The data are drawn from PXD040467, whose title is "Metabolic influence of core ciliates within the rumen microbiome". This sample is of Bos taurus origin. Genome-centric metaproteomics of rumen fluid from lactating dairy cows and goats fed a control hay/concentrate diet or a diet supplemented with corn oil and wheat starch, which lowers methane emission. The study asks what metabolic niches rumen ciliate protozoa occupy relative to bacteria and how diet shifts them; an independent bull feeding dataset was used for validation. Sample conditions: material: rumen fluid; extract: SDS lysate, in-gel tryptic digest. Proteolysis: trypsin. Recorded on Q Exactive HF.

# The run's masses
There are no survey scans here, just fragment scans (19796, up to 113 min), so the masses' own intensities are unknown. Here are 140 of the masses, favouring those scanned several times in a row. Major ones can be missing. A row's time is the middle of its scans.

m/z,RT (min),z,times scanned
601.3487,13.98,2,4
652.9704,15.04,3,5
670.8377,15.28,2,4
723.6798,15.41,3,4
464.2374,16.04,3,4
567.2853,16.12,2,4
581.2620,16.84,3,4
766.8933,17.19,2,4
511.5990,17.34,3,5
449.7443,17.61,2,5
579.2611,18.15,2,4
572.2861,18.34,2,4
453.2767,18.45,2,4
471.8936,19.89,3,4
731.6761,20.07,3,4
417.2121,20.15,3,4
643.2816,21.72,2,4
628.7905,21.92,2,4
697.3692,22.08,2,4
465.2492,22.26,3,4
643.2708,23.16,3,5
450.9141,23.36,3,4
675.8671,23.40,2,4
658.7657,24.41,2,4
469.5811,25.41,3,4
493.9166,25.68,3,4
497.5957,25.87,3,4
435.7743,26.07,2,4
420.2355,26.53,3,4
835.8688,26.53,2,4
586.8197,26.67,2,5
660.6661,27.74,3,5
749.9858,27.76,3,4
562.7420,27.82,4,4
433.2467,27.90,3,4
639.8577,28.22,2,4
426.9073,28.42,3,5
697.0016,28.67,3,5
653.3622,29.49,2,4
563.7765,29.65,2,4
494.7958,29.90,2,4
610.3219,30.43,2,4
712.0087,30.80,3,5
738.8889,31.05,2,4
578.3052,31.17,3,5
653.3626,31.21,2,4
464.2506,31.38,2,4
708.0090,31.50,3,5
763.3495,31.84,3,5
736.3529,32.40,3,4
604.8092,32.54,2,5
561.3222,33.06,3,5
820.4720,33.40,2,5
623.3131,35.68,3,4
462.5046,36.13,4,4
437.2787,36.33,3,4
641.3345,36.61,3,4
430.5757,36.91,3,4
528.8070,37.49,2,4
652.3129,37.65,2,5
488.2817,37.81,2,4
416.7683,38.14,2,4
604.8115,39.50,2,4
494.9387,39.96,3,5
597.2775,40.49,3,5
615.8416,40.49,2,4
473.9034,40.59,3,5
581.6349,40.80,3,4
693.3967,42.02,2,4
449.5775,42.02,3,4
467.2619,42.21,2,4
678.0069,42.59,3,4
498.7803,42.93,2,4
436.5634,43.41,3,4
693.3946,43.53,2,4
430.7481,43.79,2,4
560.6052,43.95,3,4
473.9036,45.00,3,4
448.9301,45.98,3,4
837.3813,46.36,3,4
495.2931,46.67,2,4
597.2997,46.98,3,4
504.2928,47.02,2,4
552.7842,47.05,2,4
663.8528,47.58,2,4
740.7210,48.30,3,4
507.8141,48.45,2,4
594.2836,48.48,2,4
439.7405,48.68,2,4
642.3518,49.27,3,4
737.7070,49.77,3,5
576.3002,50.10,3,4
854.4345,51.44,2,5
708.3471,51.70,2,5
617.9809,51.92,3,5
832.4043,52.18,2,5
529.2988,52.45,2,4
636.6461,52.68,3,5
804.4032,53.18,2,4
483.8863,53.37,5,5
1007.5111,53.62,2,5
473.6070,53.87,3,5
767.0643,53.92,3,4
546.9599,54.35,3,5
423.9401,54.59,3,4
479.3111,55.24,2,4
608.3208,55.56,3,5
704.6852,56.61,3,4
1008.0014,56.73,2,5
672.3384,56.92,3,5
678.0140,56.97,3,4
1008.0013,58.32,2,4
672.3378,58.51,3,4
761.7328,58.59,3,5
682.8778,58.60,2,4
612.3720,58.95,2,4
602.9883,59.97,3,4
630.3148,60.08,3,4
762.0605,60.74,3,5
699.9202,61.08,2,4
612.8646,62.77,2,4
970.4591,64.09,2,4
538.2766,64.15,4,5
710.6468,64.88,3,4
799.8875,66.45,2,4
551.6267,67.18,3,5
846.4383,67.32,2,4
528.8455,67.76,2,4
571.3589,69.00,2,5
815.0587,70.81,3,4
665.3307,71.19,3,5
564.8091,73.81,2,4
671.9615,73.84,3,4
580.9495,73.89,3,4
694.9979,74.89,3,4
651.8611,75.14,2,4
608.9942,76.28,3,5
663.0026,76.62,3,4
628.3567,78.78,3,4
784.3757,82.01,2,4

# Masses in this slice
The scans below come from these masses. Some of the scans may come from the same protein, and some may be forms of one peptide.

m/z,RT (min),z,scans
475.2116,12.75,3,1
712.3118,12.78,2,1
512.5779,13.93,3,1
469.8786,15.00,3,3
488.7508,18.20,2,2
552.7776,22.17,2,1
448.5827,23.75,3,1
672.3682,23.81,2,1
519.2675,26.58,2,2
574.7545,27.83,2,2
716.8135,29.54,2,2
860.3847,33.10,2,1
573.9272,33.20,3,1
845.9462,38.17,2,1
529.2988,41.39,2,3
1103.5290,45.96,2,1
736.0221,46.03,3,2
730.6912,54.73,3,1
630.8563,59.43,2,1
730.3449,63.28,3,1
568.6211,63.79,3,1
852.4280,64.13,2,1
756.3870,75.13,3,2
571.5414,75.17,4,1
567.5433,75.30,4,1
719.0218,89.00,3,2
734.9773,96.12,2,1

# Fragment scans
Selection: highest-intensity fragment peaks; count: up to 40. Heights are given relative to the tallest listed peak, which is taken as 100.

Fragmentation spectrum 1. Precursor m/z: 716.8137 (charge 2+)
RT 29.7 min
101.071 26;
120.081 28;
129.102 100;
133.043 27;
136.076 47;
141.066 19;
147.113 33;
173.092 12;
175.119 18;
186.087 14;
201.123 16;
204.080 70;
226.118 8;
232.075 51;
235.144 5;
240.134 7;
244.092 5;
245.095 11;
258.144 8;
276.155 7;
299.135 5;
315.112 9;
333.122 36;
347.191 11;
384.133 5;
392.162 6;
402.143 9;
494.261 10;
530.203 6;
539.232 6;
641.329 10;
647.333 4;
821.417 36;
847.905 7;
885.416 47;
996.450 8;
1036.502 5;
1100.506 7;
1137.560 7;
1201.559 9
Hits:
1. C(cam)ATSQPM(ox)FFAEK - 0.99
From: Annexin A1 (ANXA1, P46193)
Matched peaks:
| m/z | ion |
|---|---|
| 101.071 | immonium Q |
| 120.081 | immonium F |
| 129.102 | y1-H2O |
| 133.043 | a1 |
| 147.113 | y1 |
| 173.092 | int(AT) |
| 204.080 | a2 |
| 226.118 | int(QP) |
| 232.075 | b2 |
| 245.095 | int(PM(ox)) |
| 258.144 | y2-H2O |
| 276.155 | y2 |
| 315.112 | b3-H2O |
| 333.122 | b3 |
| 347.191 | y3 |
| 392.162 | int(PM(ox)F) |
| 402.143 | b4-H2O |
| 494.261 | y4 |
| 530.203 | b5-H2O |
| 539.232 | int(PM(ox)FF) |
| 641.329 | y5 |
| 821.417 | y7-CH4SO |
| 885.416 | y7 |
| 996.450 | y8-NH3 |
| 1036.502 | y9-CH4SO |
| 1100.506 | y9 |
| 1137.560 | y10-CH4SO |
| 1201.559 | y10 |

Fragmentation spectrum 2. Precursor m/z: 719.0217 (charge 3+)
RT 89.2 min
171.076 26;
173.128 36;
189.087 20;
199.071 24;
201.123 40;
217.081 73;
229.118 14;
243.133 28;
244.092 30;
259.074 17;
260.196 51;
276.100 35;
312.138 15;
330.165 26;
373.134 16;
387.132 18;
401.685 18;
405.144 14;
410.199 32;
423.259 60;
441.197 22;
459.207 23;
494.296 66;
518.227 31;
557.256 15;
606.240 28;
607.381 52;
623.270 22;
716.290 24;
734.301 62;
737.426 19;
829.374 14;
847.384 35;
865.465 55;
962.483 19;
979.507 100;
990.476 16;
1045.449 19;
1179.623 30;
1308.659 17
Hits:
1. TDLEM(ox)QIESLNEELAYLK - 0.99
From: IF rod domain-containing protein (KRT13, A0A3Q1LJB2)
Matched peaks:
| m/z | ion |
|---|---|
| 173.128 | int(SL-CO) |
| 189.087 | a2 |
| 199.071 | b2-H2O |
| 201.123 | int(SL) |
| 217.081 | b2 |
| 229.118 | int(DL) |
| 243.133 | int(LE) |
| 244.092 | int(NE) |
| 260.196 | y2 |
| 276.100 | int(M(ox)Q) |
| 330.165 | b3 |
| 373.134 | int(NEE) |
| 387.132 | int(EM(ox)Q-H2O) |
| 405.144 | int(EM(ox)Q) |
| 423.259 | y3 |
| 441.197 | b4-H2O |
| 459.207 | b4 |
| 494.296 | y4 |
| 518.227 | int(LEM(ox)Q) |
| 606.240 | b5 |
| 607.381 | y5 |
| 716.290 | b6-H2O |
| 734.301 | b6 |
| 829.374 | b7-H2O |
| 847.384 | b7 |
| 865.465 | y7 |
| 962.483 | y8-NH3 |
| 979.507 | y8 |
| 1045.449 | b9-H2O |
| 1179.623 | y10 |
| 1308.659 | y11 |

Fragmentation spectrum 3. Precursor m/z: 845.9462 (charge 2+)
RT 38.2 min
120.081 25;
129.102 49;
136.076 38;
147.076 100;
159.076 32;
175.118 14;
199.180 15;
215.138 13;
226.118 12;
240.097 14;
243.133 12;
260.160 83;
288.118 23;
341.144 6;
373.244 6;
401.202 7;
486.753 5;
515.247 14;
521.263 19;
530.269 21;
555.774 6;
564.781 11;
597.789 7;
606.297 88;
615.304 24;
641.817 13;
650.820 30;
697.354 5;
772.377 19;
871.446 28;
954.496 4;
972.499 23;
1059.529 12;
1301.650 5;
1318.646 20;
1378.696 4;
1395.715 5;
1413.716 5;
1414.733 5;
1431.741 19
Hits:
1. SAELNKEVTSSTALIQ - 0.99
From: IF rod domain-containing protein (KRT13, A0A3Q1LJB2)
Matched peaks:
| m/z | ion |
|---|---|
| 147.076 | y1 |
| 159.076 | b2 |
| 243.133 | y2-NH3 |
| 260.160 | y2 |
| 288.118 | b3 |
| 373.244 | y3 |
| 401.202 | b4 |
| 486.753 | b9++ |
| 515.247 | b5 |
| 521.263 | b10-H2O++ |
| 530.269 | b10++ |
| 564.781 | b11-H2O++ |
| 615.304 | b12-H2O++ |
| 650.820 | b13-H2O++ |
| 772.377 | b7 |
| 871.446 | b8 |
| 954.496 | b9-H2O |
| 972.499 | b9 |
| 1059.529 | b10 |
| 1318.646 | b13 |
| 1413.716 | b14-H2O |
| 1431.741 | b14 |

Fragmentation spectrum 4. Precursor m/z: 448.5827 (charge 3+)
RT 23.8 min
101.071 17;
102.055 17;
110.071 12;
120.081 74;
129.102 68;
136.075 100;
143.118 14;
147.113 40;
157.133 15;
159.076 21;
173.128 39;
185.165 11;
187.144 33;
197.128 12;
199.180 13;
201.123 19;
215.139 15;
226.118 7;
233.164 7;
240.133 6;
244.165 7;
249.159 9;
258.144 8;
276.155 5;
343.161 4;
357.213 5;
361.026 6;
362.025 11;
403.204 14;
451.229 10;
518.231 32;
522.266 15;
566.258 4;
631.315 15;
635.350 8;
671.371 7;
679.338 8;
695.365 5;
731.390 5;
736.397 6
Hits:
1. DKILAATIDNNR - 0.90
From: IF rod domain-containing protein (KRT13, A0A3Q1LJB2)
Matched peaks:
| m/z | ion |
|---|---|
| 226.118 | b2-H2O |
| 357.213 | b3 |
| 403.204 | y3 |
| 518.231 | y4 |
| 631.315 | y5 |

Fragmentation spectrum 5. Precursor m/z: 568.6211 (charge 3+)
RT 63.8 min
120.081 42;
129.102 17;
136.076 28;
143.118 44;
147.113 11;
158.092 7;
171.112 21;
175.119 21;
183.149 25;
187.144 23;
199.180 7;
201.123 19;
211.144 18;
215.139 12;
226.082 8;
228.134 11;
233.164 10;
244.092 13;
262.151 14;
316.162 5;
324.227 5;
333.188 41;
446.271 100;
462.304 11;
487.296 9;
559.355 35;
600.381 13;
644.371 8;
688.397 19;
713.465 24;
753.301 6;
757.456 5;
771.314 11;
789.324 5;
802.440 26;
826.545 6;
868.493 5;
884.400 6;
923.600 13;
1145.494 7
Hits:
1. GLGTDEDTLNEILASR - 0.99
From: Annexin A1 (ANXA1, P46193)
Matched peaks:
| m/z | ion |
|---|---|
| 143.118 | a2 |
| 158.092 | y1-NH3 |
| 171.112 | b2 |
| 175.119 | y1 |
| 187.144 | int(TL-CO) |
| 215.139 | int(TL) |
| 226.082 | int(NE-H2O) |
| 228.134 | b3 |
| 244.092 | int(NE) |
| 262.151 | y2 |
| 316.162 | y3-NH3 |
| 333.188 | y3 |
| 446.271 | y4 |
| 559.355 | y5 |
| 688.397 | y6 |
| 771.314 | b8-H2O |
| 789.324 | b8 |
| 802.440 | y7 |
| 884.400 | b9-H2O |
| 1145.494 | b11 |

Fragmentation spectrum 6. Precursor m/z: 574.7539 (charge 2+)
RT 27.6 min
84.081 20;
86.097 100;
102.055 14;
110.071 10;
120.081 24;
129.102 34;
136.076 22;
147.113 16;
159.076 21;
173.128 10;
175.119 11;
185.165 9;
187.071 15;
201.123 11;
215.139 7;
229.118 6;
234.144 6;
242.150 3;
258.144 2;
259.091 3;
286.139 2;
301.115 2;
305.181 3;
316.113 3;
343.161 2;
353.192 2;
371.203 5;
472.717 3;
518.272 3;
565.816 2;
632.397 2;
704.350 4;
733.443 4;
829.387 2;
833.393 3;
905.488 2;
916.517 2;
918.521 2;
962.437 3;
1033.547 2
Hits:
1. DAEEWFHSK - 0.99
From: IF rod domain-containing protein (KRT13, A0A3Q1LJB2)
Matched peaks:
| m/z | ion |
|---|---|
| 84.081 | immonium K-NH3 |
| 102.055 | immonium E |
| 110.071 | immonium H |
| 120.081 | immonium F |
| 129.102 | y1-H2O |
| 147.113 | y1 |
| 159.076 | a2 |
| 187.071 | b2 |
| 234.144 | y2 |
| 316.113 | b3 |
| 353.192 | y3-H2O |
| 371.203 | y3 |
| 472.717 | y7-H2O++ |
| 518.272 | y4 |
| 704.350 | y5 |
| 833.393 | y6 |
| 962.437 | y7 |

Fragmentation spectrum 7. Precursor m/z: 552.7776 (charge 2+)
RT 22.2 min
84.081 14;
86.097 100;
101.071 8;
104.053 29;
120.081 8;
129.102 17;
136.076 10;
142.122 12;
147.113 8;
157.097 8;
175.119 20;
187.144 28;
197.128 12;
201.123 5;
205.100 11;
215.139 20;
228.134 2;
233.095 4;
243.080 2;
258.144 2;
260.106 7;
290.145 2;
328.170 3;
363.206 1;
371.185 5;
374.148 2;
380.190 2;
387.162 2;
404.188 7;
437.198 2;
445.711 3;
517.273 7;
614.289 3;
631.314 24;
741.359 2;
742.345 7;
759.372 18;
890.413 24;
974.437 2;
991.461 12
Hits:
1. ITMQNLNDR - 0.70
2. LTMQNLNDR - 0.25
From: IF rod domain-containing protein (KRT13, A0A3Q1LJB2) (or a close relative)
Matched peaks (best match):
| m/z | ion |
|---|---|
| 86.097 | immonium L/I |
| 101.071 | immonium Q |
| 104.053 | immonium M |
| 175.119 | y1 |
| 187.144 | a2 |
| 197.128 | b2-H2O |
| 205.100 | int(TM-CO) |
| 215.139 | b2 |
| 228.134 | int(NL) |
| 233.095 | int(TM) |
| 260.106 | int(MQ) |
| 290.145 | y2 |
| 328.170 | b3-H2O |
| 371.185 | y6-H2O++ |
| 374.148 | int(MQN) |
| 380.190 | y6++ |
| 387.162 | y3-NH3 |
| 404.188 | y3 |
| 437.198 | y7-NH3++ |
| 445.711 | y7++ |
| 517.273 | y4 |
| 614.289 | y5-NH3 |
| 631.314 | y5 |
| 741.359 | y6-H2O |
| 742.345 | y6-NH3 |
| 759.372 | y6 |
| 890.413 | y7 |
| 974.437 | y8-NH3 |
| 991.461 | y8 |

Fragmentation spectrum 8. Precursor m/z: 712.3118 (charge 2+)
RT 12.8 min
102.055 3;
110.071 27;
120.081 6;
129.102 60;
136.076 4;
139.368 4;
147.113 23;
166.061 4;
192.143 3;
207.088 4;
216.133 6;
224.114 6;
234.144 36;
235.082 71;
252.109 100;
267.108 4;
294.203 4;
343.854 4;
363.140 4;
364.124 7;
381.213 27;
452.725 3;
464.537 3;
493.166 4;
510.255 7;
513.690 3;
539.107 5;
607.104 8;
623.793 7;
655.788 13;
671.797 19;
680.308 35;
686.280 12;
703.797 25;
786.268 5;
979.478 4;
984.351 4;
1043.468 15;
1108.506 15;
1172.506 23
Hits:
1. NHEEEM(ox)KEFSK - 0.99
From: IF rod domain-containing protein (KRT13, A0A3Q1LJB2)
Matched peaks:
| m/z | ion |
|---|---|
| 102.055 | immonium E |
| 110.071 | immonium H |
| 120.081 | immonium F |
| 129.102 | y1-H2O |
| 147.113 | y1 |
| 216.133 | y2-H2O |
| 224.114 | a2 |
| 234.144 | y2 |
| 235.082 | b2-NH3 |
| 252.109 | b2 |
| 267.108 | int(HE) |
| 363.140 | b3-H2O |
| 364.124 | b3-NH3 |
| 381.213 | y3 |
| 493.166 | b4-NH3 |
| 510.255 | y4 |
| 513.690 | b8-NH3++ |
| 680.308 | prec-CH4SO++ |
| 703.797 | prec-NH3++ |
| 786.268 | b6 |
| 1043.468 | y8 |
| 1108.506 | y9-CH4SO |
| 1172.506 | y9 |

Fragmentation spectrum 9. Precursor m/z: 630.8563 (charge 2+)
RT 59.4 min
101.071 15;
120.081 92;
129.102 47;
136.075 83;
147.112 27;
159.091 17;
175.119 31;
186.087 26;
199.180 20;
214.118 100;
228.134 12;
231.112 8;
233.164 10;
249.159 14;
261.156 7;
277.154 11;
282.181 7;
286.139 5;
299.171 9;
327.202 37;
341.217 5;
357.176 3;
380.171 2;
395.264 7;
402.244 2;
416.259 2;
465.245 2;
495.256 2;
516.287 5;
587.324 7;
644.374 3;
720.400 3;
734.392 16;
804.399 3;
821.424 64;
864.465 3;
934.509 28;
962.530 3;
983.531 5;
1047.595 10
Hits:
1. VNLISFANNLR - 0.99
From: Prominin-1 (E9LZ03)
Matched peaks:
| m/z | ion |
|---|---|
| 120.081 | immonium F |
| 175.119 | y1 |
| 186.087 | int(AN) |
| 214.118 | b2 |
| 228.134 | int(NL) |
| 327.202 | b3 |
| 341.217 | int(NLI) |
| 402.244 | y3 |
| 516.287 | y4 |
| 587.324 | y5 |
| 734.392 | y6 |
| 804.399 | y7-NH3 |
| 821.424 | y7 |
| 934.509 | y8 |
| 1047.595 | y9 |

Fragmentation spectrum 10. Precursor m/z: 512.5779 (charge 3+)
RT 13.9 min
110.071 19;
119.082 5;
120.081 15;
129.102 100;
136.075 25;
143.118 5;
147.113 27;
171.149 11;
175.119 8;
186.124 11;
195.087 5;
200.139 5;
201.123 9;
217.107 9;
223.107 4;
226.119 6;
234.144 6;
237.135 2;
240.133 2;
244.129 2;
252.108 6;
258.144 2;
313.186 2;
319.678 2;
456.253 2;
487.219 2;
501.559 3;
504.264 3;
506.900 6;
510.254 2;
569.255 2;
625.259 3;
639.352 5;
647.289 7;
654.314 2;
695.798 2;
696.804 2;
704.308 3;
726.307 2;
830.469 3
Against scan 8, this peptide measures about 112.10 Da heavier. Recurring here: scan 8's y1, y2 and y4.
Hits:
1. KNHEEEMKEFSK - 0.99
From: IF rod domain-containing protein (KRT13, A0A3Q1LJB2)
Matched peaks:
| m/z | ion |
|---|---|
| 110.071 | immonium H |
| 120.081 | immonium F |
| 129.102 | y1-H2O |
| 147.113 | y1 |
| 226.119 | b2-NH3 |
| 234.144 | y2 |
| 319.678 | y5++ |
| 506.900 | prec-NH3+++ |
| 510.254 | y4 |
| 569.255 | b9-H2O++ |
| 647.289 | y10++ |
| 695.798 | y11-NH3++ |
| 704.308 | y11++ |

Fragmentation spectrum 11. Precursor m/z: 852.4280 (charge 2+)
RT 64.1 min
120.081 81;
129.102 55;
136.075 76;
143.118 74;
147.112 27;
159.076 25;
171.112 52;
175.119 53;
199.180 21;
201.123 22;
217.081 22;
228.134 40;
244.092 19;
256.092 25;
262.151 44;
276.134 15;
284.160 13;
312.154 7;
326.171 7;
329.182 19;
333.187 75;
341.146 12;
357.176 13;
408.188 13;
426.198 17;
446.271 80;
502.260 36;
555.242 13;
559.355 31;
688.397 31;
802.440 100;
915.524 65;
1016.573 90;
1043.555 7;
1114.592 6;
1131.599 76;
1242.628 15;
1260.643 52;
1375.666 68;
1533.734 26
The same neutral mass as scan 5, at another charge and at about the same time. Shared peaks include that scan's b3, y1, y2, y3, y4, y5, y6 and y7.
Hits:
1. GLGTDEDTLNEILASR - 0.99
From: Annexin A1 (ANXA1, P46193)
Matched peaks:
| m/z | ion |
|---|---|
| 143.118 | a2 |
| 159.076 | int(GT) |
| 171.112 | b2 |
| 175.119 | y1 |
| 217.081 | int(TD) |
| 228.134 | b3 |
| 244.092 | int(NE) |
| 262.151 | y2 |
| 329.182 | b4 |
| 333.187 | y3 |
| 357.176 | int(LNE) |
| 426.198 | b5-H2O |
| 446.271 | y4 |
| 555.242 | b6-H2O |
| 559.355 | y5 |
| 688.397 | y6 |
| 802.440 | y7 |
| 915.524 | y8 |
| 1016.573 | y9 |
| 1131.599 | y10 |
| 1242.628 | y11-H2O |
| 1260.643 | y11 |
| 1375.666 | y12 |
| 1533.734 | y14 |

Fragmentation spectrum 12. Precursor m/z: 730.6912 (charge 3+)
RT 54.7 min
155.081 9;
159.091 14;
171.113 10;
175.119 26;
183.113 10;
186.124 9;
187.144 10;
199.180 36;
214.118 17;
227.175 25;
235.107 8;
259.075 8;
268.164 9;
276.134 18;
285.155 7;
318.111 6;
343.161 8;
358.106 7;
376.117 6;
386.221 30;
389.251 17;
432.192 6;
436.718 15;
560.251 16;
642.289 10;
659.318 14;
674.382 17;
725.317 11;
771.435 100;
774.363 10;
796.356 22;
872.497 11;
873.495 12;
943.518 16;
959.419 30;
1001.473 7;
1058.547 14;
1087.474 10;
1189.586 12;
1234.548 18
Hits:
1. QM(ox)VGQVNVEMDATPGIDLTR - 0.99
From: IF rod domain-containing protein (KRT13, A0A3Q1LJB2)
Matched peaks:
| m/z | ion |
|---|---|
| 155.081 | int(PG) |
| 171.113 | int(GI) |
| 175.119 | y1 |
| 186.124 | y3-H2O++ |
| 214.118 | int(VN) |
| 259.075 | b2-NH3 |
| 268.164 | int(PGI) |
| 285.155 | int(VGQ) |
| 318.111 | int(MDA) |
| 343.161 | int(NVE) |
| 358.106 | int(EMD-H2O) |
| 376.117 | int(EMD) |
| 386.221 | y7++ |
| 389.251 | y3 |
| 432.192 | b4 |
| 560.251 | b5 |
| 642.289 | b6-NH3 |
| 659.318 | b6 |
| 674.382 | y6 |
| 771.435 | y7 |
| 943.518 | y9 |
| 1001.473 | b9 |
| 1058.547 | y10 |
| 1189.586 | y11 |

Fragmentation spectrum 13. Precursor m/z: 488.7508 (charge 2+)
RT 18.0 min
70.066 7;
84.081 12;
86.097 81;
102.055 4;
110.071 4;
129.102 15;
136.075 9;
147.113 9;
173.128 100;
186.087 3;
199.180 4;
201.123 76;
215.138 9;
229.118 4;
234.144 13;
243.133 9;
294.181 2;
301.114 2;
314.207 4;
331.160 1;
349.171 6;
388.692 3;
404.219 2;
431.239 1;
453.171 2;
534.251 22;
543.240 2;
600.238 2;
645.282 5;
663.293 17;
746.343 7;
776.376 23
Hits:
1. SLLEGQDSK - 0.99
From: IF rod domain-containing protein (KRT13, A0A3Q1LJB2)
Matched peaks:
| m/z | ion |
|---|---|
| 84.081 | immonium K-NH3 |
| 86.097 | immonium L/I |
| 102.055 | immonium E |
| 129.102 | y1-H2O |
| 147.113 | y1 |
| 173.128 | a2 |
| 186.087 | int(GQ) |
| 201.123 | b2 |
| 215.138 | int(LE-CO) |
| 234.144 | y2 |
| 243.133 | int(LE) |
| 301.114 | int(GQD) |
| 314.207 | b3 |
| 331.160 | y3-H2O |
| 349.171 | y3 |
| 388.692 | y7++ |
| 534.251 | y5 |
| 645.282 | y6-H2O |
| 663.293 | y6 |
| 776.376 | y7 |

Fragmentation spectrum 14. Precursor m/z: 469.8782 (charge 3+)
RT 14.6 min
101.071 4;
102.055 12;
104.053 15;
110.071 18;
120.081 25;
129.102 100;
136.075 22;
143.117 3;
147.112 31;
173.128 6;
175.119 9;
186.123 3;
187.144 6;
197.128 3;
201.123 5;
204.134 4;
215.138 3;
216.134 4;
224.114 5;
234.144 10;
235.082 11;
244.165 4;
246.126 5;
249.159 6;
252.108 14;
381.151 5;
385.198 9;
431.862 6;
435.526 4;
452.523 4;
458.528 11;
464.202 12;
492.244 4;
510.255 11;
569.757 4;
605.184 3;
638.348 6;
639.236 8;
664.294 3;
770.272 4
Against scan 8, the neutral mass is about 16.00 Da lighter. Recurring here: that scan's b2, y1, y2 and y4. Shifted by that mass: scan 8's b6 to 770.272.
Hits:
1. NHEEEMKEFSK - 0.99
From: IF rod domain-containing protein (KRT13, A0A3Q1LJB2)
Matched peaks:
| m/z | ion |
|---|---|
| 102.055 | immonium E |
| 104.053 | immonium M |
| 110.071 | immonium H |
| 120.081 | immonium F |
| 129.102 | y1-H2O |
| 147.112 | y1 |
| 216.134 | y2-H2O |
| 224.114 | a2 |
| 234.144 | y2 |
| 235.082 | b2-NH3 |
| 252.108 | b2 |
| 381.151 | b3 |
| 385.198 | y6++ |
| 431.862 | y10+++ |
| 464.202 | prec-NH3+++ |
| 492.244 | y4-H2O |
| 510.255 | y4 |
| 569.757 | y9-H2O++ |
| 638.348 | y5 |
| 639.236 | b5 |
| 770.272 | b6 |

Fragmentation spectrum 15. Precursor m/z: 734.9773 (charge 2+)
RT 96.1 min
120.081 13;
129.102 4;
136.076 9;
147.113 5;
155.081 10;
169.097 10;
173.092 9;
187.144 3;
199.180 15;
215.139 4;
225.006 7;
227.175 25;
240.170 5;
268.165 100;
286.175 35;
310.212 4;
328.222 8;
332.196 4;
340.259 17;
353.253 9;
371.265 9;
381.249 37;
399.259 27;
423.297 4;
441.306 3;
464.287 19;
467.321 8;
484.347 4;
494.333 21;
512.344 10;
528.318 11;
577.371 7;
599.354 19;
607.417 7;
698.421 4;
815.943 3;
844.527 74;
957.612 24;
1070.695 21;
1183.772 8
Hits:
1. ATILLLPAVIFAVK - 0.99
From: Prominin-1 (E9LZ03)
Matched peaks:
| m/z | ion |
|---|---|
| 120.081 | immonium F |
| 129.102 | y1-H2O |
| 147.113 | y1 |
| 155.081 | b2-H2O |
| 169.097 | int(PA) |
| 173.092 | b2 |
| 187.144 | int(TI-CO) |
| 199.180 | int(IL-CO) |
| 215.139 | int(TI) |
| 227.175 | int(IL) |
| 268.165 | b3-H2O |
| 286.175 | b3 |
| 310.212 | int(TIL-H2O) |
| 328.222 | int(TIL) |
| 332.196 | int(IFA) |
| 340.259 | int(ILL) |
| 371.265 | a4 |
| 381.249 | b4-H2O |
| 399.259 | b4 |
| 441.306 | int(TILL) |
| 464.287 | y4 |
| 484.347 | a5 |
| 494.333 | b5-H2O |
| 512.344 | b5 |
| 528.318 | int(PAVIF) |
| 577.371 | y5 |
| 599.354 | int(PAVIFA) |
| 607.417 | b6-H2O |
| 844.527 | y8 |
| 957.612 | y9 |
| 1070.695 | y10 |
| 1183.772 | y11 |

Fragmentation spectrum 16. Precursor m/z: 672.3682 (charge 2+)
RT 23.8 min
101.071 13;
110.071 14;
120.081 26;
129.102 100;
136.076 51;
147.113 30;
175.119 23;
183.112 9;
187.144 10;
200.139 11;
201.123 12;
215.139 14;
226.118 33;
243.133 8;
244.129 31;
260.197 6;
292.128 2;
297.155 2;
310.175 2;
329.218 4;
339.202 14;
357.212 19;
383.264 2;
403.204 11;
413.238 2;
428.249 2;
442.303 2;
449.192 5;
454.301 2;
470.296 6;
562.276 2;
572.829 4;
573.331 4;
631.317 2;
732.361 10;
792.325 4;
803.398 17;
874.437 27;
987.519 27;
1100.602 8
The same neutral mass as scan 4, at another charge and at about the same time. Recurring here: scan 4's b3, y3 and y5.
Hits:
1. DKILAATIDNNR - 0.99
From: IF rod domain-containing protein (KRT13, A0A3Q1LJB2)
Matched peaks:
| m/z | ion |
|---|---|
| 175.119 | y1 |
| 187.144 | int(TI-CO) |
| 215.139 | int(TI) |
| 226.118 | b2-H2O |
| 244.129 | b2 |
| 329.218 | a3 |
| 339.202 | b3-H2O |
| 357.212 | b3 |
| 403.204 | y3 |
| 442.303 | a4 |
| 470.296 | b4 |
| 631.317 | y5 |
| 732.361 | y6 |
| 803.398 | y7 |
| 874.437 | y8 |
| 987.519 | y9 |
| 1100.602 | y10 |

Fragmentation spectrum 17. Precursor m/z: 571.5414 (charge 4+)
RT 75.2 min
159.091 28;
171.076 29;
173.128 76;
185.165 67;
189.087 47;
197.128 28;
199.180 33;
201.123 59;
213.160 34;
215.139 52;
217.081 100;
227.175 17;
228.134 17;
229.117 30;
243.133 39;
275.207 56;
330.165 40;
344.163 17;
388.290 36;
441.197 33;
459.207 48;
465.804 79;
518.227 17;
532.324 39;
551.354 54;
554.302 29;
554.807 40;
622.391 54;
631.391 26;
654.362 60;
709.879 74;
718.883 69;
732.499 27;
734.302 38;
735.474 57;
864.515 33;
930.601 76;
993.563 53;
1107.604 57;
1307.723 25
Against scan 2, this peptide measures about 128.09 Da heavier. Shared peaks include that scan's b2, b3, b4 and b6. Shifted by that mass: that scan's y2 to 388.290 (y3 here), y3 to 551.354 (y4 here), y4 to 622.391 (y5 here), y5 to 735.474 (y6 here), y7 to 993.563 (y8 here).
Hits:
1. TDLEM(ox)QIESLNEELAYLKK - 0.99
From: IF rod domain-containing protein (KRT13, A0A3Q1LJB2)
Matched peaks:
| m/z | ion |
|---|---|
| 173.128 | int(SL-CO) |
| 189.087 | a2 |
| 201.123 | int(SL) |
| 215.139 | int(LE-CO) |
| 217.081 | b2 |
| 228.134 | int(LN) |
| 229.117 | int(DL) |
| 243.133 | int(LE) |
| 275.207 | y2 |
| 330.165 | b3 |
| 388.290 | y3 |
| 441.197 | b4-H2O |
| 459.207 | b4 |
| 518.227 | int(LEM(ox)Q) |
| 551.354 | y4 |
| 554.302 | y9++ |
| 622.391 | y5 |
| 654.362 | y11++ |
| 709.879 | y12-H2O++ |
| 718.883 | y12++ |
| 734.302 | b6 |
| 735.474 | y6 |
| 864.515 | y7 |
| 993.563 | y8 |
| 1107.604 | y9 |
| 1307.723 | y11 |

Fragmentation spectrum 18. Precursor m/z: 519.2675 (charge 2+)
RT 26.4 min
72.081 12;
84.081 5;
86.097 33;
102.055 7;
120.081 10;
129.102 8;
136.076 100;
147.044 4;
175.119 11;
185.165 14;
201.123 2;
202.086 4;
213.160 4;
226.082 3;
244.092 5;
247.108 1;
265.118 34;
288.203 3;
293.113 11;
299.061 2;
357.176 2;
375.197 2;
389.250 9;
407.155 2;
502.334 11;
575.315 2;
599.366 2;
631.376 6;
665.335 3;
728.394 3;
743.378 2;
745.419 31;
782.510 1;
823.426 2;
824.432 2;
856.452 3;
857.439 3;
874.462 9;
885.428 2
Hits:
1. YENELTLR - 0.99
From: IF rod domain-containing protein (KRT13, A0A3Q1LJB2)
Matched peaks:
| m/z | ion |
|---|---|
| 86.097 | immonium L/I |
| 102.055 | immonium E |
| 136.076 | immonium Y |
| 175.119 | y1 |
| 226.082 | int(EN-H2O) |
| 244.092 | int(EN) |
| 265.118 | a2 |
| 288.203 | y2 |
| 293.113 | b2 |
| 357.176 | int(NEL) |
| 389.250 | y3 |
| 407.155 | b3 |
| 502.334 | y4 |
| 631.376 | y5 |
| 728.394 | y6-NH3 |
| 745.419 | y6 |
| 856.452 | y7-H2O |
| 857.439 | y7-NH3 |
| 874.462 | y7 |

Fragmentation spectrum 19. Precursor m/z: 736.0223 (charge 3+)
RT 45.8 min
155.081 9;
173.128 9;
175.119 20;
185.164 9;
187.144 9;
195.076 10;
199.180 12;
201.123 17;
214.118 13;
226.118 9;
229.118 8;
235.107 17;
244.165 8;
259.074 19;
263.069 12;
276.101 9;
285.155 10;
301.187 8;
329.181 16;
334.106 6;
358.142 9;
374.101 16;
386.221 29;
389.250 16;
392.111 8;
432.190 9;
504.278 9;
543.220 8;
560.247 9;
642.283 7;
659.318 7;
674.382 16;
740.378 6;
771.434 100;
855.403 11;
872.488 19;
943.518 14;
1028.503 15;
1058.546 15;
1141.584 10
Compared with scan 12, the neutral mass is about 15.99 Da heavier. The peaks in common include that scan's b6, y1, y3, y6, y7, y7++, y9 and y10.
Hits:
1. QM(ox)VGQVNVEM(ox)DATPGIDLTR - 0.99
From: IF rod domain-containing protein (KRT13, A0A3Q1LJB2)
Matched peaks:
| m/z | ion |
|---|---|
| 155.081 | int(PG) |
| 175.119 | y1 |
| 201.123 | int(VE-CO) |
| 214.118 | int(VN) |
| 229.118 | int(VE) |
| 259.074 | b2-NH3 |
| 263.069 | int(M(ox)D) |
| 276.101 | b2 |
| 285.155 | int(VGQ) |
| 329.181 | y6-NH3++ |
| 334.106 | int(M(ox)DA) |
| 358.142 | b3-NH3 |
| 374.101 | int(EM(ox)D-H2O) |
| 386.221 | y7++ |
| 389.250 | y3 |
| 392.111 | int(EM(ox)D) |
| 432.190 | b4 |
| 504.278 | y4 |
| 543.220 | b5-NH3 |
| 560.247 | b5 |
| 659.318 | b6 |
| 674.382 | y6 |
| 771.434 | y7 |
| 855.403 | b8-NH3 |
| 872.488 | y8 |
| 943.518 | y9 |
| 1058.546 | y10 |
| 1141.584 | y11-CH4SO |

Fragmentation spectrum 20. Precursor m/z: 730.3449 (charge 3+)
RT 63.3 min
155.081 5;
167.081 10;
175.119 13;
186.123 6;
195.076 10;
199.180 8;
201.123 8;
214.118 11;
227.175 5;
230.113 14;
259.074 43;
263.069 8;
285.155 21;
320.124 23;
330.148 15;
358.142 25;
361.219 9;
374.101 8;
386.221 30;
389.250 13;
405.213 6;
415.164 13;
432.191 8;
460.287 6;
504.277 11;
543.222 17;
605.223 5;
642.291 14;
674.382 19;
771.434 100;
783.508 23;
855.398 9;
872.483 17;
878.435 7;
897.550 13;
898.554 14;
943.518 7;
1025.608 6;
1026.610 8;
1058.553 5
Compared with scan 12, the neutral mass is about 1.04 Da lighter. The peaks in common include scan 12's y1, y3, y6, y7, y7++, y9 and y10.
Hits:
1. (pyro)-QM(ox)VGQVNVEM(ox)DATPGIDLTR - 0.99
From: IF rod domain-containing protein (KRT13, A0A3Q1LJB2)
Matched peaks:
| m/z | ion |
|---|---|
| 155.081 | int(PG) |
| 175.119 | y1 |
| 186.123 | y3-H2O++ |
| 195.076 | b2-CH4SO |
| 214.118 | int(VN) |
| 259.074 | b2 |
| 263.069 | int(M(ox)D) |
| 285.155 | int(VGQ) |
| 330.148 | a3 |
| 358.142 | b3 |
| 386.221 | y7++ |
| 389.250 | y3 |
| 415.164 | b4 |
| 432.191 | int(M(ox)VGQ) |
| 504.277 | y4 |
| 543.222 | b5 |
| 642.291 | b6 |
| 674.382 | y6 |
| 771.434 | y7 |
| 855.398 | b8 |
| 872.483 | y8 |
| 943.518 | y9 |
| 1058.553 | y10 |

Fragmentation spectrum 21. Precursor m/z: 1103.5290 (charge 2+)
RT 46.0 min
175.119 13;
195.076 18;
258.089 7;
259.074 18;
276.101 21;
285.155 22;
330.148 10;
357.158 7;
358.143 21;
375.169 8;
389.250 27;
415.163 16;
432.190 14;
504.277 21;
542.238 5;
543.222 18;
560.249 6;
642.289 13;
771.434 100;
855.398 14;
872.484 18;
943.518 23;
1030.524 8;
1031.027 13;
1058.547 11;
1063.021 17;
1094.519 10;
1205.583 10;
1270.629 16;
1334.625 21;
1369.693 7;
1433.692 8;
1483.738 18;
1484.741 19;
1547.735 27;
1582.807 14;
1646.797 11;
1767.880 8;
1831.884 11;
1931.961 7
Same neutral mass as scan 19, in a different charge state and at about the same time. The peaks in common include that scan's b5, y1, y3, y4, y7, y8, y9 and y10.
Hits:
1. QM(ox)VGQVNVEM(ox)DATPGIDLTR - 0.99
From: IF rod domain-containing protein (KRT13, A0A3Q1LJB2)
Matched peaks:
| m/z | ion |
|---|---|
| 175.119 | y1 |
| 258.089 | b2-H2O |
| 259.074 | b2-NH3 |
| 276.101 | b2 |
| 285.155 | int(VGQ) |
| 357.158 | b3-H2O |
| 358.143 | b3-NH3 |
| 375.169 | b3 |
| 389.250 | y3 |
| 415.163 | b4-NH3 |
| 432.190 | b4 |
| 504.277 | y4 |
| 542.238 | b5-H2O |
| 543.222 | b5-NH3 |
| 560.249 | b5 |
| 642.289 | b6-NH3 |
| 771.434 | y7 |
| 855.398 | b8-NH3 |
| 872.484 | y8 |
| 943.518 | y9 |
| 1058.547 | y10 |
| 1094.519 | prec-H2O++ |
| 1205.583 | y11 |
| 1270.629 | y12-CH4SO |
| 1334.625 | y12 |
| 1369.693 | y13-CH4SO |
| 1433.692 | y13 |
| 1483.738 | y14-CH4SO |
| 1484.741 | y14-CH4SO isotope |
| 1547.735 | y14 |
| 1582.807 | y15-CH4SO |
| 1646.797 | y15 |
| 1767.880 | y17-CH4SO |
| 1831.884 | y17 |

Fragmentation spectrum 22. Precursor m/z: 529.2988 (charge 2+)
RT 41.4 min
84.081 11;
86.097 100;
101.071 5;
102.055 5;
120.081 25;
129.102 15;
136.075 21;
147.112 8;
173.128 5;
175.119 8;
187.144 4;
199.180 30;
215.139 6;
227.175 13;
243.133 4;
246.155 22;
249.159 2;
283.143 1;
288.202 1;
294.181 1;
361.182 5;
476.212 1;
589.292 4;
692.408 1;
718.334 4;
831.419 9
Hits:
1. IILEIDN(deam)AR - 0.99
From: IF rod domain-containing protein (KRT13, A0A3Q1LJB2)
Matched peaks:
| m/z | ion |
|---|---|
| 86.097 | immonium L/I |
| 102.055 | immonium E |
| 175.119 | y1 |
| 199.180 | a2 |
| 215.139 | int(LE-CO) |
| 227.175 | b2 |
| 243.133 | int(LE) |
| 246.155 | y2 |
| 361.182 | y3 |
| 476.212 | y4 |
| 589.292 | y5 |
| 718.334 | y6 |
| 831.419 | y7 |

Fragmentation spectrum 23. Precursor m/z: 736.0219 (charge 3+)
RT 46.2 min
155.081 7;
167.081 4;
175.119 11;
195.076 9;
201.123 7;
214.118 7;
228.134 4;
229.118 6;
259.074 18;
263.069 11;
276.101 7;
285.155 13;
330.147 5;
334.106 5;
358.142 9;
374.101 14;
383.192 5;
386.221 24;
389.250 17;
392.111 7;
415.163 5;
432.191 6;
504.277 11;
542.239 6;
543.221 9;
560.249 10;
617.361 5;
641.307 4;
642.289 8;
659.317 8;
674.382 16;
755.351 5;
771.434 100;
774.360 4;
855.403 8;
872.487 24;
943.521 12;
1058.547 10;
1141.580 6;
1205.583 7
Same neutral mass as scan 21, in a different charge state and at about the same time. Shared peaks include scan 21's y1, y3, y4, y7, y8, y9, y10 and y11.
Hits:
1. QM(ox)VGQVNVEM(ox)DATPGIDLTR - 0.99
From: IF rod domain-containing protein (KRT13, A0A3Q1LJB2)
Matched peaks:
| m/z | ion |
|---|---|
| 155.081 | int(PG) |
| 175.119 | y1 |
| 201.123 | int(VE-CO) |
| 214.118 | int(VN) |
| 228.134 | int(QV) |
| 229.118 | int(VE) |
| 259.074 | b2-NH3 |
| 263.069 | int(M(ox)D) |
| 276.101 | b2 |
| 285.155 | int(VGQ) |
| 334.106 | int(M(ox)DA) |
| 358.142 | b3-NH3 |
| 374.101 | int(EM(ox)D-H2O) |
| 383.192 | int(PGID) |
| 386.221 | y7++ |
| 389.250 | y3 |
| 392.111 | int(EM(ox)D) |
| 415.163 | b4-NH3 |
| 432.191 | b4 |
| 504.277 | y4 |
| 542.239 | b5-H2O |
| 543.221 | b5-NH3 |
| 560.249 | b5 |
| 617.361 | y5 |
| 641.307 | b6-H2O |
| 642.289 | b6-NH3 |
| 659.317 | b6 |
| 674.382 | y6 |
| 755.351 | b7-H2O |
| 771.434 | y7 |
| 855.403 | b8-NH3 |
| 872.487 | y8 |
| 943.521 | y9 |
| 1058.547 | y10 |
| 1141.580 | y11-CH4SO |
| 1205.583 | y11 |

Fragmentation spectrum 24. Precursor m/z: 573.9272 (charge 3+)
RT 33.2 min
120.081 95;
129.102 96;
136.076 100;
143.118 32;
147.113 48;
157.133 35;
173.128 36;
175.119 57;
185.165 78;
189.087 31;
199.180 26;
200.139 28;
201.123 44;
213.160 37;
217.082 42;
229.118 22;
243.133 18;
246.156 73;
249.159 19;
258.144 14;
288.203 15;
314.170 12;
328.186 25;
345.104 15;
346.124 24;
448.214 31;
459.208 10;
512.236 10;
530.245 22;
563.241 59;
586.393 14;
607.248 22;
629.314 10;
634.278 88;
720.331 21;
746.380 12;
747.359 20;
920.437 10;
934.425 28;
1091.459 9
Hits:
1. SEELAVNDDLADSDAR - 0.99
From: Annexin A1 (ANXA1, P46193)
Matched peaks:
| m/z | ion |
|---|---|
| 175.119 | y1 |
| 189.087 | a2 |
| 217.082 | b2 |
| 246.156 | y2 |
| 314.170 | int(ELA) |
| 345.104 | int(NDD) |
| 346.124 | b3 |
| 448.214 | y4 |
| 459.208 | b4 |
| 512.236 | b5-H2O |
| 530.245 | b5 |
| 563.241 | y5 |
| 629.314 | b6 |
| 634.278 | y6 |
| 747.359 | y7 |
| 1091.459 | y10 |

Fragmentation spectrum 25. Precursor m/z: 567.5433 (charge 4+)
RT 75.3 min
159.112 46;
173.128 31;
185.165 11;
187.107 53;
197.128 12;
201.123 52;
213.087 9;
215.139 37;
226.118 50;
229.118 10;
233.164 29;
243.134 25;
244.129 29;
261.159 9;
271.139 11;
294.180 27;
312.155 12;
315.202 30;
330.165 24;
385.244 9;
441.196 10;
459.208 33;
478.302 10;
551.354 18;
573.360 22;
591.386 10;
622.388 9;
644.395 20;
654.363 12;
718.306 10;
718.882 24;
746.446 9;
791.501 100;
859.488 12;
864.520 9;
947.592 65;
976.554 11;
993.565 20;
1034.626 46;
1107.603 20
Compared with scan 17, the neutral mass is about 15.99 Da lighter. Recurring here: scan 17's b4, y4, y5, y7, y8, y9, y11++ and y12++. Moved by the same mass: scan 17's b6 to 718.306.
Hits:
1. TDLEMQIESLNEELAYLKK - 0.98
From: IF rod domain-containing protein (KRT13, A0A3Q1LJB2)
Matched peaks:
| m/z | ion |
|---|---|
| 312.155 | b3-H2O |
| 330.165 | b3 |
| 441.196 | b4-H2O |
| 459.208 | b4 |
| 551.354 | y4 |
| 622.388 | y5 |
| 654.363 | y11++ |
| 718.306 | b6 |
| 718.882 | y12++ |
| 864.520 | y7 |
| 993.565 | y8 |
| 1107.603 | y9 |
Probably co-isolated: VSGVSLLALFK/2 at m/z 567.35, with b2 187.107, b3 244.129, y2 294.180, y4 478.302, y5 591.386, y7 791.501, y9 947.592, y10 1034.626

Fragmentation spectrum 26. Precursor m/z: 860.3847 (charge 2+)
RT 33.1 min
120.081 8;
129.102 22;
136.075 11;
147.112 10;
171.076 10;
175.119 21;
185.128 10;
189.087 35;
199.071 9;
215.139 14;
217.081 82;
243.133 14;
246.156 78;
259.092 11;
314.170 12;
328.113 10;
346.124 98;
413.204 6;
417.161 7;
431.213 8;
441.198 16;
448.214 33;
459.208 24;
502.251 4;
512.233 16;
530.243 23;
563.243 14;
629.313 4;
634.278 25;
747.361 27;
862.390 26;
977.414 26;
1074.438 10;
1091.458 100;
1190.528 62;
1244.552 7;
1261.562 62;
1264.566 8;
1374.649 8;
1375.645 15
The same neutral mass as scan 24, at another charge and at about the same time. The peaks in common include that scan's b6, y1, y2, y4, y5, y6, y7 and y10.
Hits:
1. SEELAVNDDLADSDAR - 0.99
From: Annexin A1 (ANXA1, P46193)
Matched peaks:
| m/z | ion |
|---|---|
| 175.119 | y1 |
| 185.128 | int(LA) |
| 189.087 | a2 |
| 199.071 | b2-H2O |
| 215.139 | int(EL-CO) |
| 217.081 | b2 |
| 243.133 | int(EL) |
| 246.156 | y2 |
| 259.092 | int(EE) |
| 314.170 | int(ELA) |
| 328.113 | b3-H2O |
| 346.124 | b3 |
| 431.213 | a4 |
| 441.198 | b4-H2O |
| 448.214 | y4 |
| 459.208 | b4 |
| 502.251 | a5 |
| 512.233 | b5-H2O |
| 530.243 | b5 |
| 563.243 | y5 |
| 629.313 | b6 |
| 634.278 | y6 |
| 747.361 | y7 |
| 862.390 | y8 |
| 977.414 | y9 |
| 1074.438 | y10-NH3 |
| 1091.458 | y10 |
| 1190.528 | y11 |
| 1261.562 | y12 |
| 1374.649 | y13 |

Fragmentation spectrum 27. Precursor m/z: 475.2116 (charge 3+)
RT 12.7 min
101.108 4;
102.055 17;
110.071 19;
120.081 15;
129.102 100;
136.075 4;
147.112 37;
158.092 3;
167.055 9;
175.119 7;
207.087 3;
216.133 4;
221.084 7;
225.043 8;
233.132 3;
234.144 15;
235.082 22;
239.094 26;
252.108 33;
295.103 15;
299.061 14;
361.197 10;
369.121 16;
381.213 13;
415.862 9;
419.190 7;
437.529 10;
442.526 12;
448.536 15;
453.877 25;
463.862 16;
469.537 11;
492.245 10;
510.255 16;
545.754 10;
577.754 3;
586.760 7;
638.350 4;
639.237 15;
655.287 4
The same neutral mass as scan 8, at another charge and at about the same time. The peaks in common include that scan's b2, y1, y2, y3 and y4.
Hits:
1. NHEEEM(ox)KEFSK - 0.99
From: IF rod domain-containing protein (KRT13, A0A3Q1LJB2)
Matched peaks:
| m/z | ion |
|---|---|
| 101.108 | immonium K |
| 102.055 | immonium E |
| 110.071 | immonium H |
| 120.081 | immonium F |
| 129.102 | y1-H2O |
| 147.112 | y1 |
| 216.133 | y2-H2O |
| 234.144 | y2 |
| 235.082 | b2-NH3 |
| 252.108 | b2 |
| 381.213 | y3 |
| 453.877 | prec-CH4SO+++ |
| 469.537 | prec-NH3+++ |
| 492.245 | y4-H2O |
| 510.255 | y4 |
| 577.754 | y9-H2O++ |
| 586.760 | y9++ |
| 638.350 | y5 |
| 639.237 | b5 |
| 655.287 | y10++ |

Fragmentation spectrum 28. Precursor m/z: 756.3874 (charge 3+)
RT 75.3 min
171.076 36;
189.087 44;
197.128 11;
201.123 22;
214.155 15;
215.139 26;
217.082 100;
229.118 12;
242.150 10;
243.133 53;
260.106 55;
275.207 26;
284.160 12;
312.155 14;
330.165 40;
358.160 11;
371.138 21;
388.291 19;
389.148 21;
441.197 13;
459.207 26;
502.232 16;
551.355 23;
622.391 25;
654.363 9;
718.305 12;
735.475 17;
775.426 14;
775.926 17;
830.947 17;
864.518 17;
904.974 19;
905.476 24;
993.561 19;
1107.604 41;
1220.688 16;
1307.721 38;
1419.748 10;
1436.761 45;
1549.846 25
The same neutral mass as scan 25, at another charge and at about the same time. The peaks in common include scan 25's b4, b6, y4, y5, y7, y8, y9 and y11++.
Hits:
1. TDLEMQIESLNEELAYLKK - 0.99
From: IF rod domain-containing protein (KRT13, A0A3Q1LJB2)
Matched peaks:
| m/z | ion |
|---|---|
| 189.087 | a2 |
| 201.123 | int(SL) |
| 214.155 | int(QI-CO) |
| 215.139 | int(LE-CO) |
| 217.082 | b2 |
| 229.118 | int(DL) |
| 242.150 | int(QI) |
| 243.133 | int(LE) |
| 260.106 | int(MQ) |
| 275.207 | y2 |
| 312.155 | b3-H2O |
| 330.165 | b3 |
| 358.160 | int(DLE) |
| 371.138 | int(EMQ-H2O) |
| 388.291 | y3 |
| 389.148 | int(EMQ) |
| 441.197 | b4-H2O |
| 459.207 | b4 |
| 502.232 | int(LEMQ) |
| 551.355 | y4 |
| 622.391 | y5 |
| 654.363 | y11++ |
| 718.305 | b6 |
| 735.475 | y6 |
| 775.426 | y13++ |
| 775.926 | y13++ isotope |
| 830.947 | y14-NH3++ |
| 864.518 | y7 |
| 904.974 | y15++ |
| 905.476 | y15++ isotope |
| 993.561 | y8 |
| 1107.604 | y9 |
| 1220.688 | y10 |
| 1307.721 | y11 |
| 1436.761 | y12 |
| 1549.846 | y13 |

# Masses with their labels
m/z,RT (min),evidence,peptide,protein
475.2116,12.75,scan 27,NHEEEM(ox)KEFSK,KRT13
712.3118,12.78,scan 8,NHEEEM(ox)KEFSK,KRT13
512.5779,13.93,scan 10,KNHEEEMKEFSK,KRT13
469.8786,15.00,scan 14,NHEEEMKEFSK,KRT13
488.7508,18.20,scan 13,SLLEGQDSK,KRT13
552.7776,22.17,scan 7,ITMQNLNDR (I or L uncertain),KRT13 (or a close relative)
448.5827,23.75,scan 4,DKILAATIDNNR,KRT13
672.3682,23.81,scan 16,DKILAATIDNNR,KRT13
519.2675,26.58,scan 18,YENELTLR,KRT13
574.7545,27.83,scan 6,DAEEWFHSK,KRT13
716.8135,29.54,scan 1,C(cam)ATSQPM(ox)FFAEK,ANXA1
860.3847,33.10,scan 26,SEELAVNDDLADSDAR,ANXA1
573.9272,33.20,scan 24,SEELAVNDDLADSDAR,ANXA1
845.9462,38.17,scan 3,SAELNKEVTSSTALIQ,KRT13
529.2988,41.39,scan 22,IILEIDN(deam)AR,KRT13
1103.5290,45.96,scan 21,QM(ox)VGQVNVEM(ox)DATPGIDLTR,KRT13
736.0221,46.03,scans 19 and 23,QM(ox)VGQVNVEM(ox)DATPGIDLTR,KRT13
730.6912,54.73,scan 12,QM(ox)VGQVNVEMDATPGIDLTR,KRT13
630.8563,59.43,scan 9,VNLISFANNLR,Prominin-1 (E9LZ03)
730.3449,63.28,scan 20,(pyro)-QM(ox)VGQVNVEM(ox)DATPGIDLTR,KRT13
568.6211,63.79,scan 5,GLGTDEDTLNEILASR,ANXA1
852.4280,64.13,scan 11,GLGTDEDTLNEILASR,ANXA1
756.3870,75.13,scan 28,TDLEMQIESLNEELAYLKK,KRT13
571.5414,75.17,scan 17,TDLEM(ox)QIESLNEELAYLKK,KRT13
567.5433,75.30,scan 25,TDLEMQIESLNEELAYLKK,KRT13
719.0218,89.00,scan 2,TDLEM(ox)QIESLNEELAYLK,KRT13
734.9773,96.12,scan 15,ATILLLPAVIFAVK,Prominin-1 (E9LZ03)

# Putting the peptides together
- Scans 1, 5, 11, 24 and 26: 3 peptides of Annexin A1 (ANXA1, P46193). These scans cover residues 129-144, 189-204 and 270-281 of its 346 residues.
- Scans 2, 3, 4, 6, 7, 8, 10, 12, 13, 14, 16, 17, 18, 19, 20, 21, 22, 23, 25, 27 and 28: 12 peptides of IF rod domain-containing protein (KRT13, A0A3Q1LJB2). These scans cover residues 102-110, 160-180, 190-197, 219-268, 287-311 and 403-411 of its 415 residues. 1 of the peptides could also come from a close relative.
- Scans 9 and 15: 2 peptides of Prominin-1 (E9LZ03). These scans cover residues 646-656 and 802-815 of its 879 residues.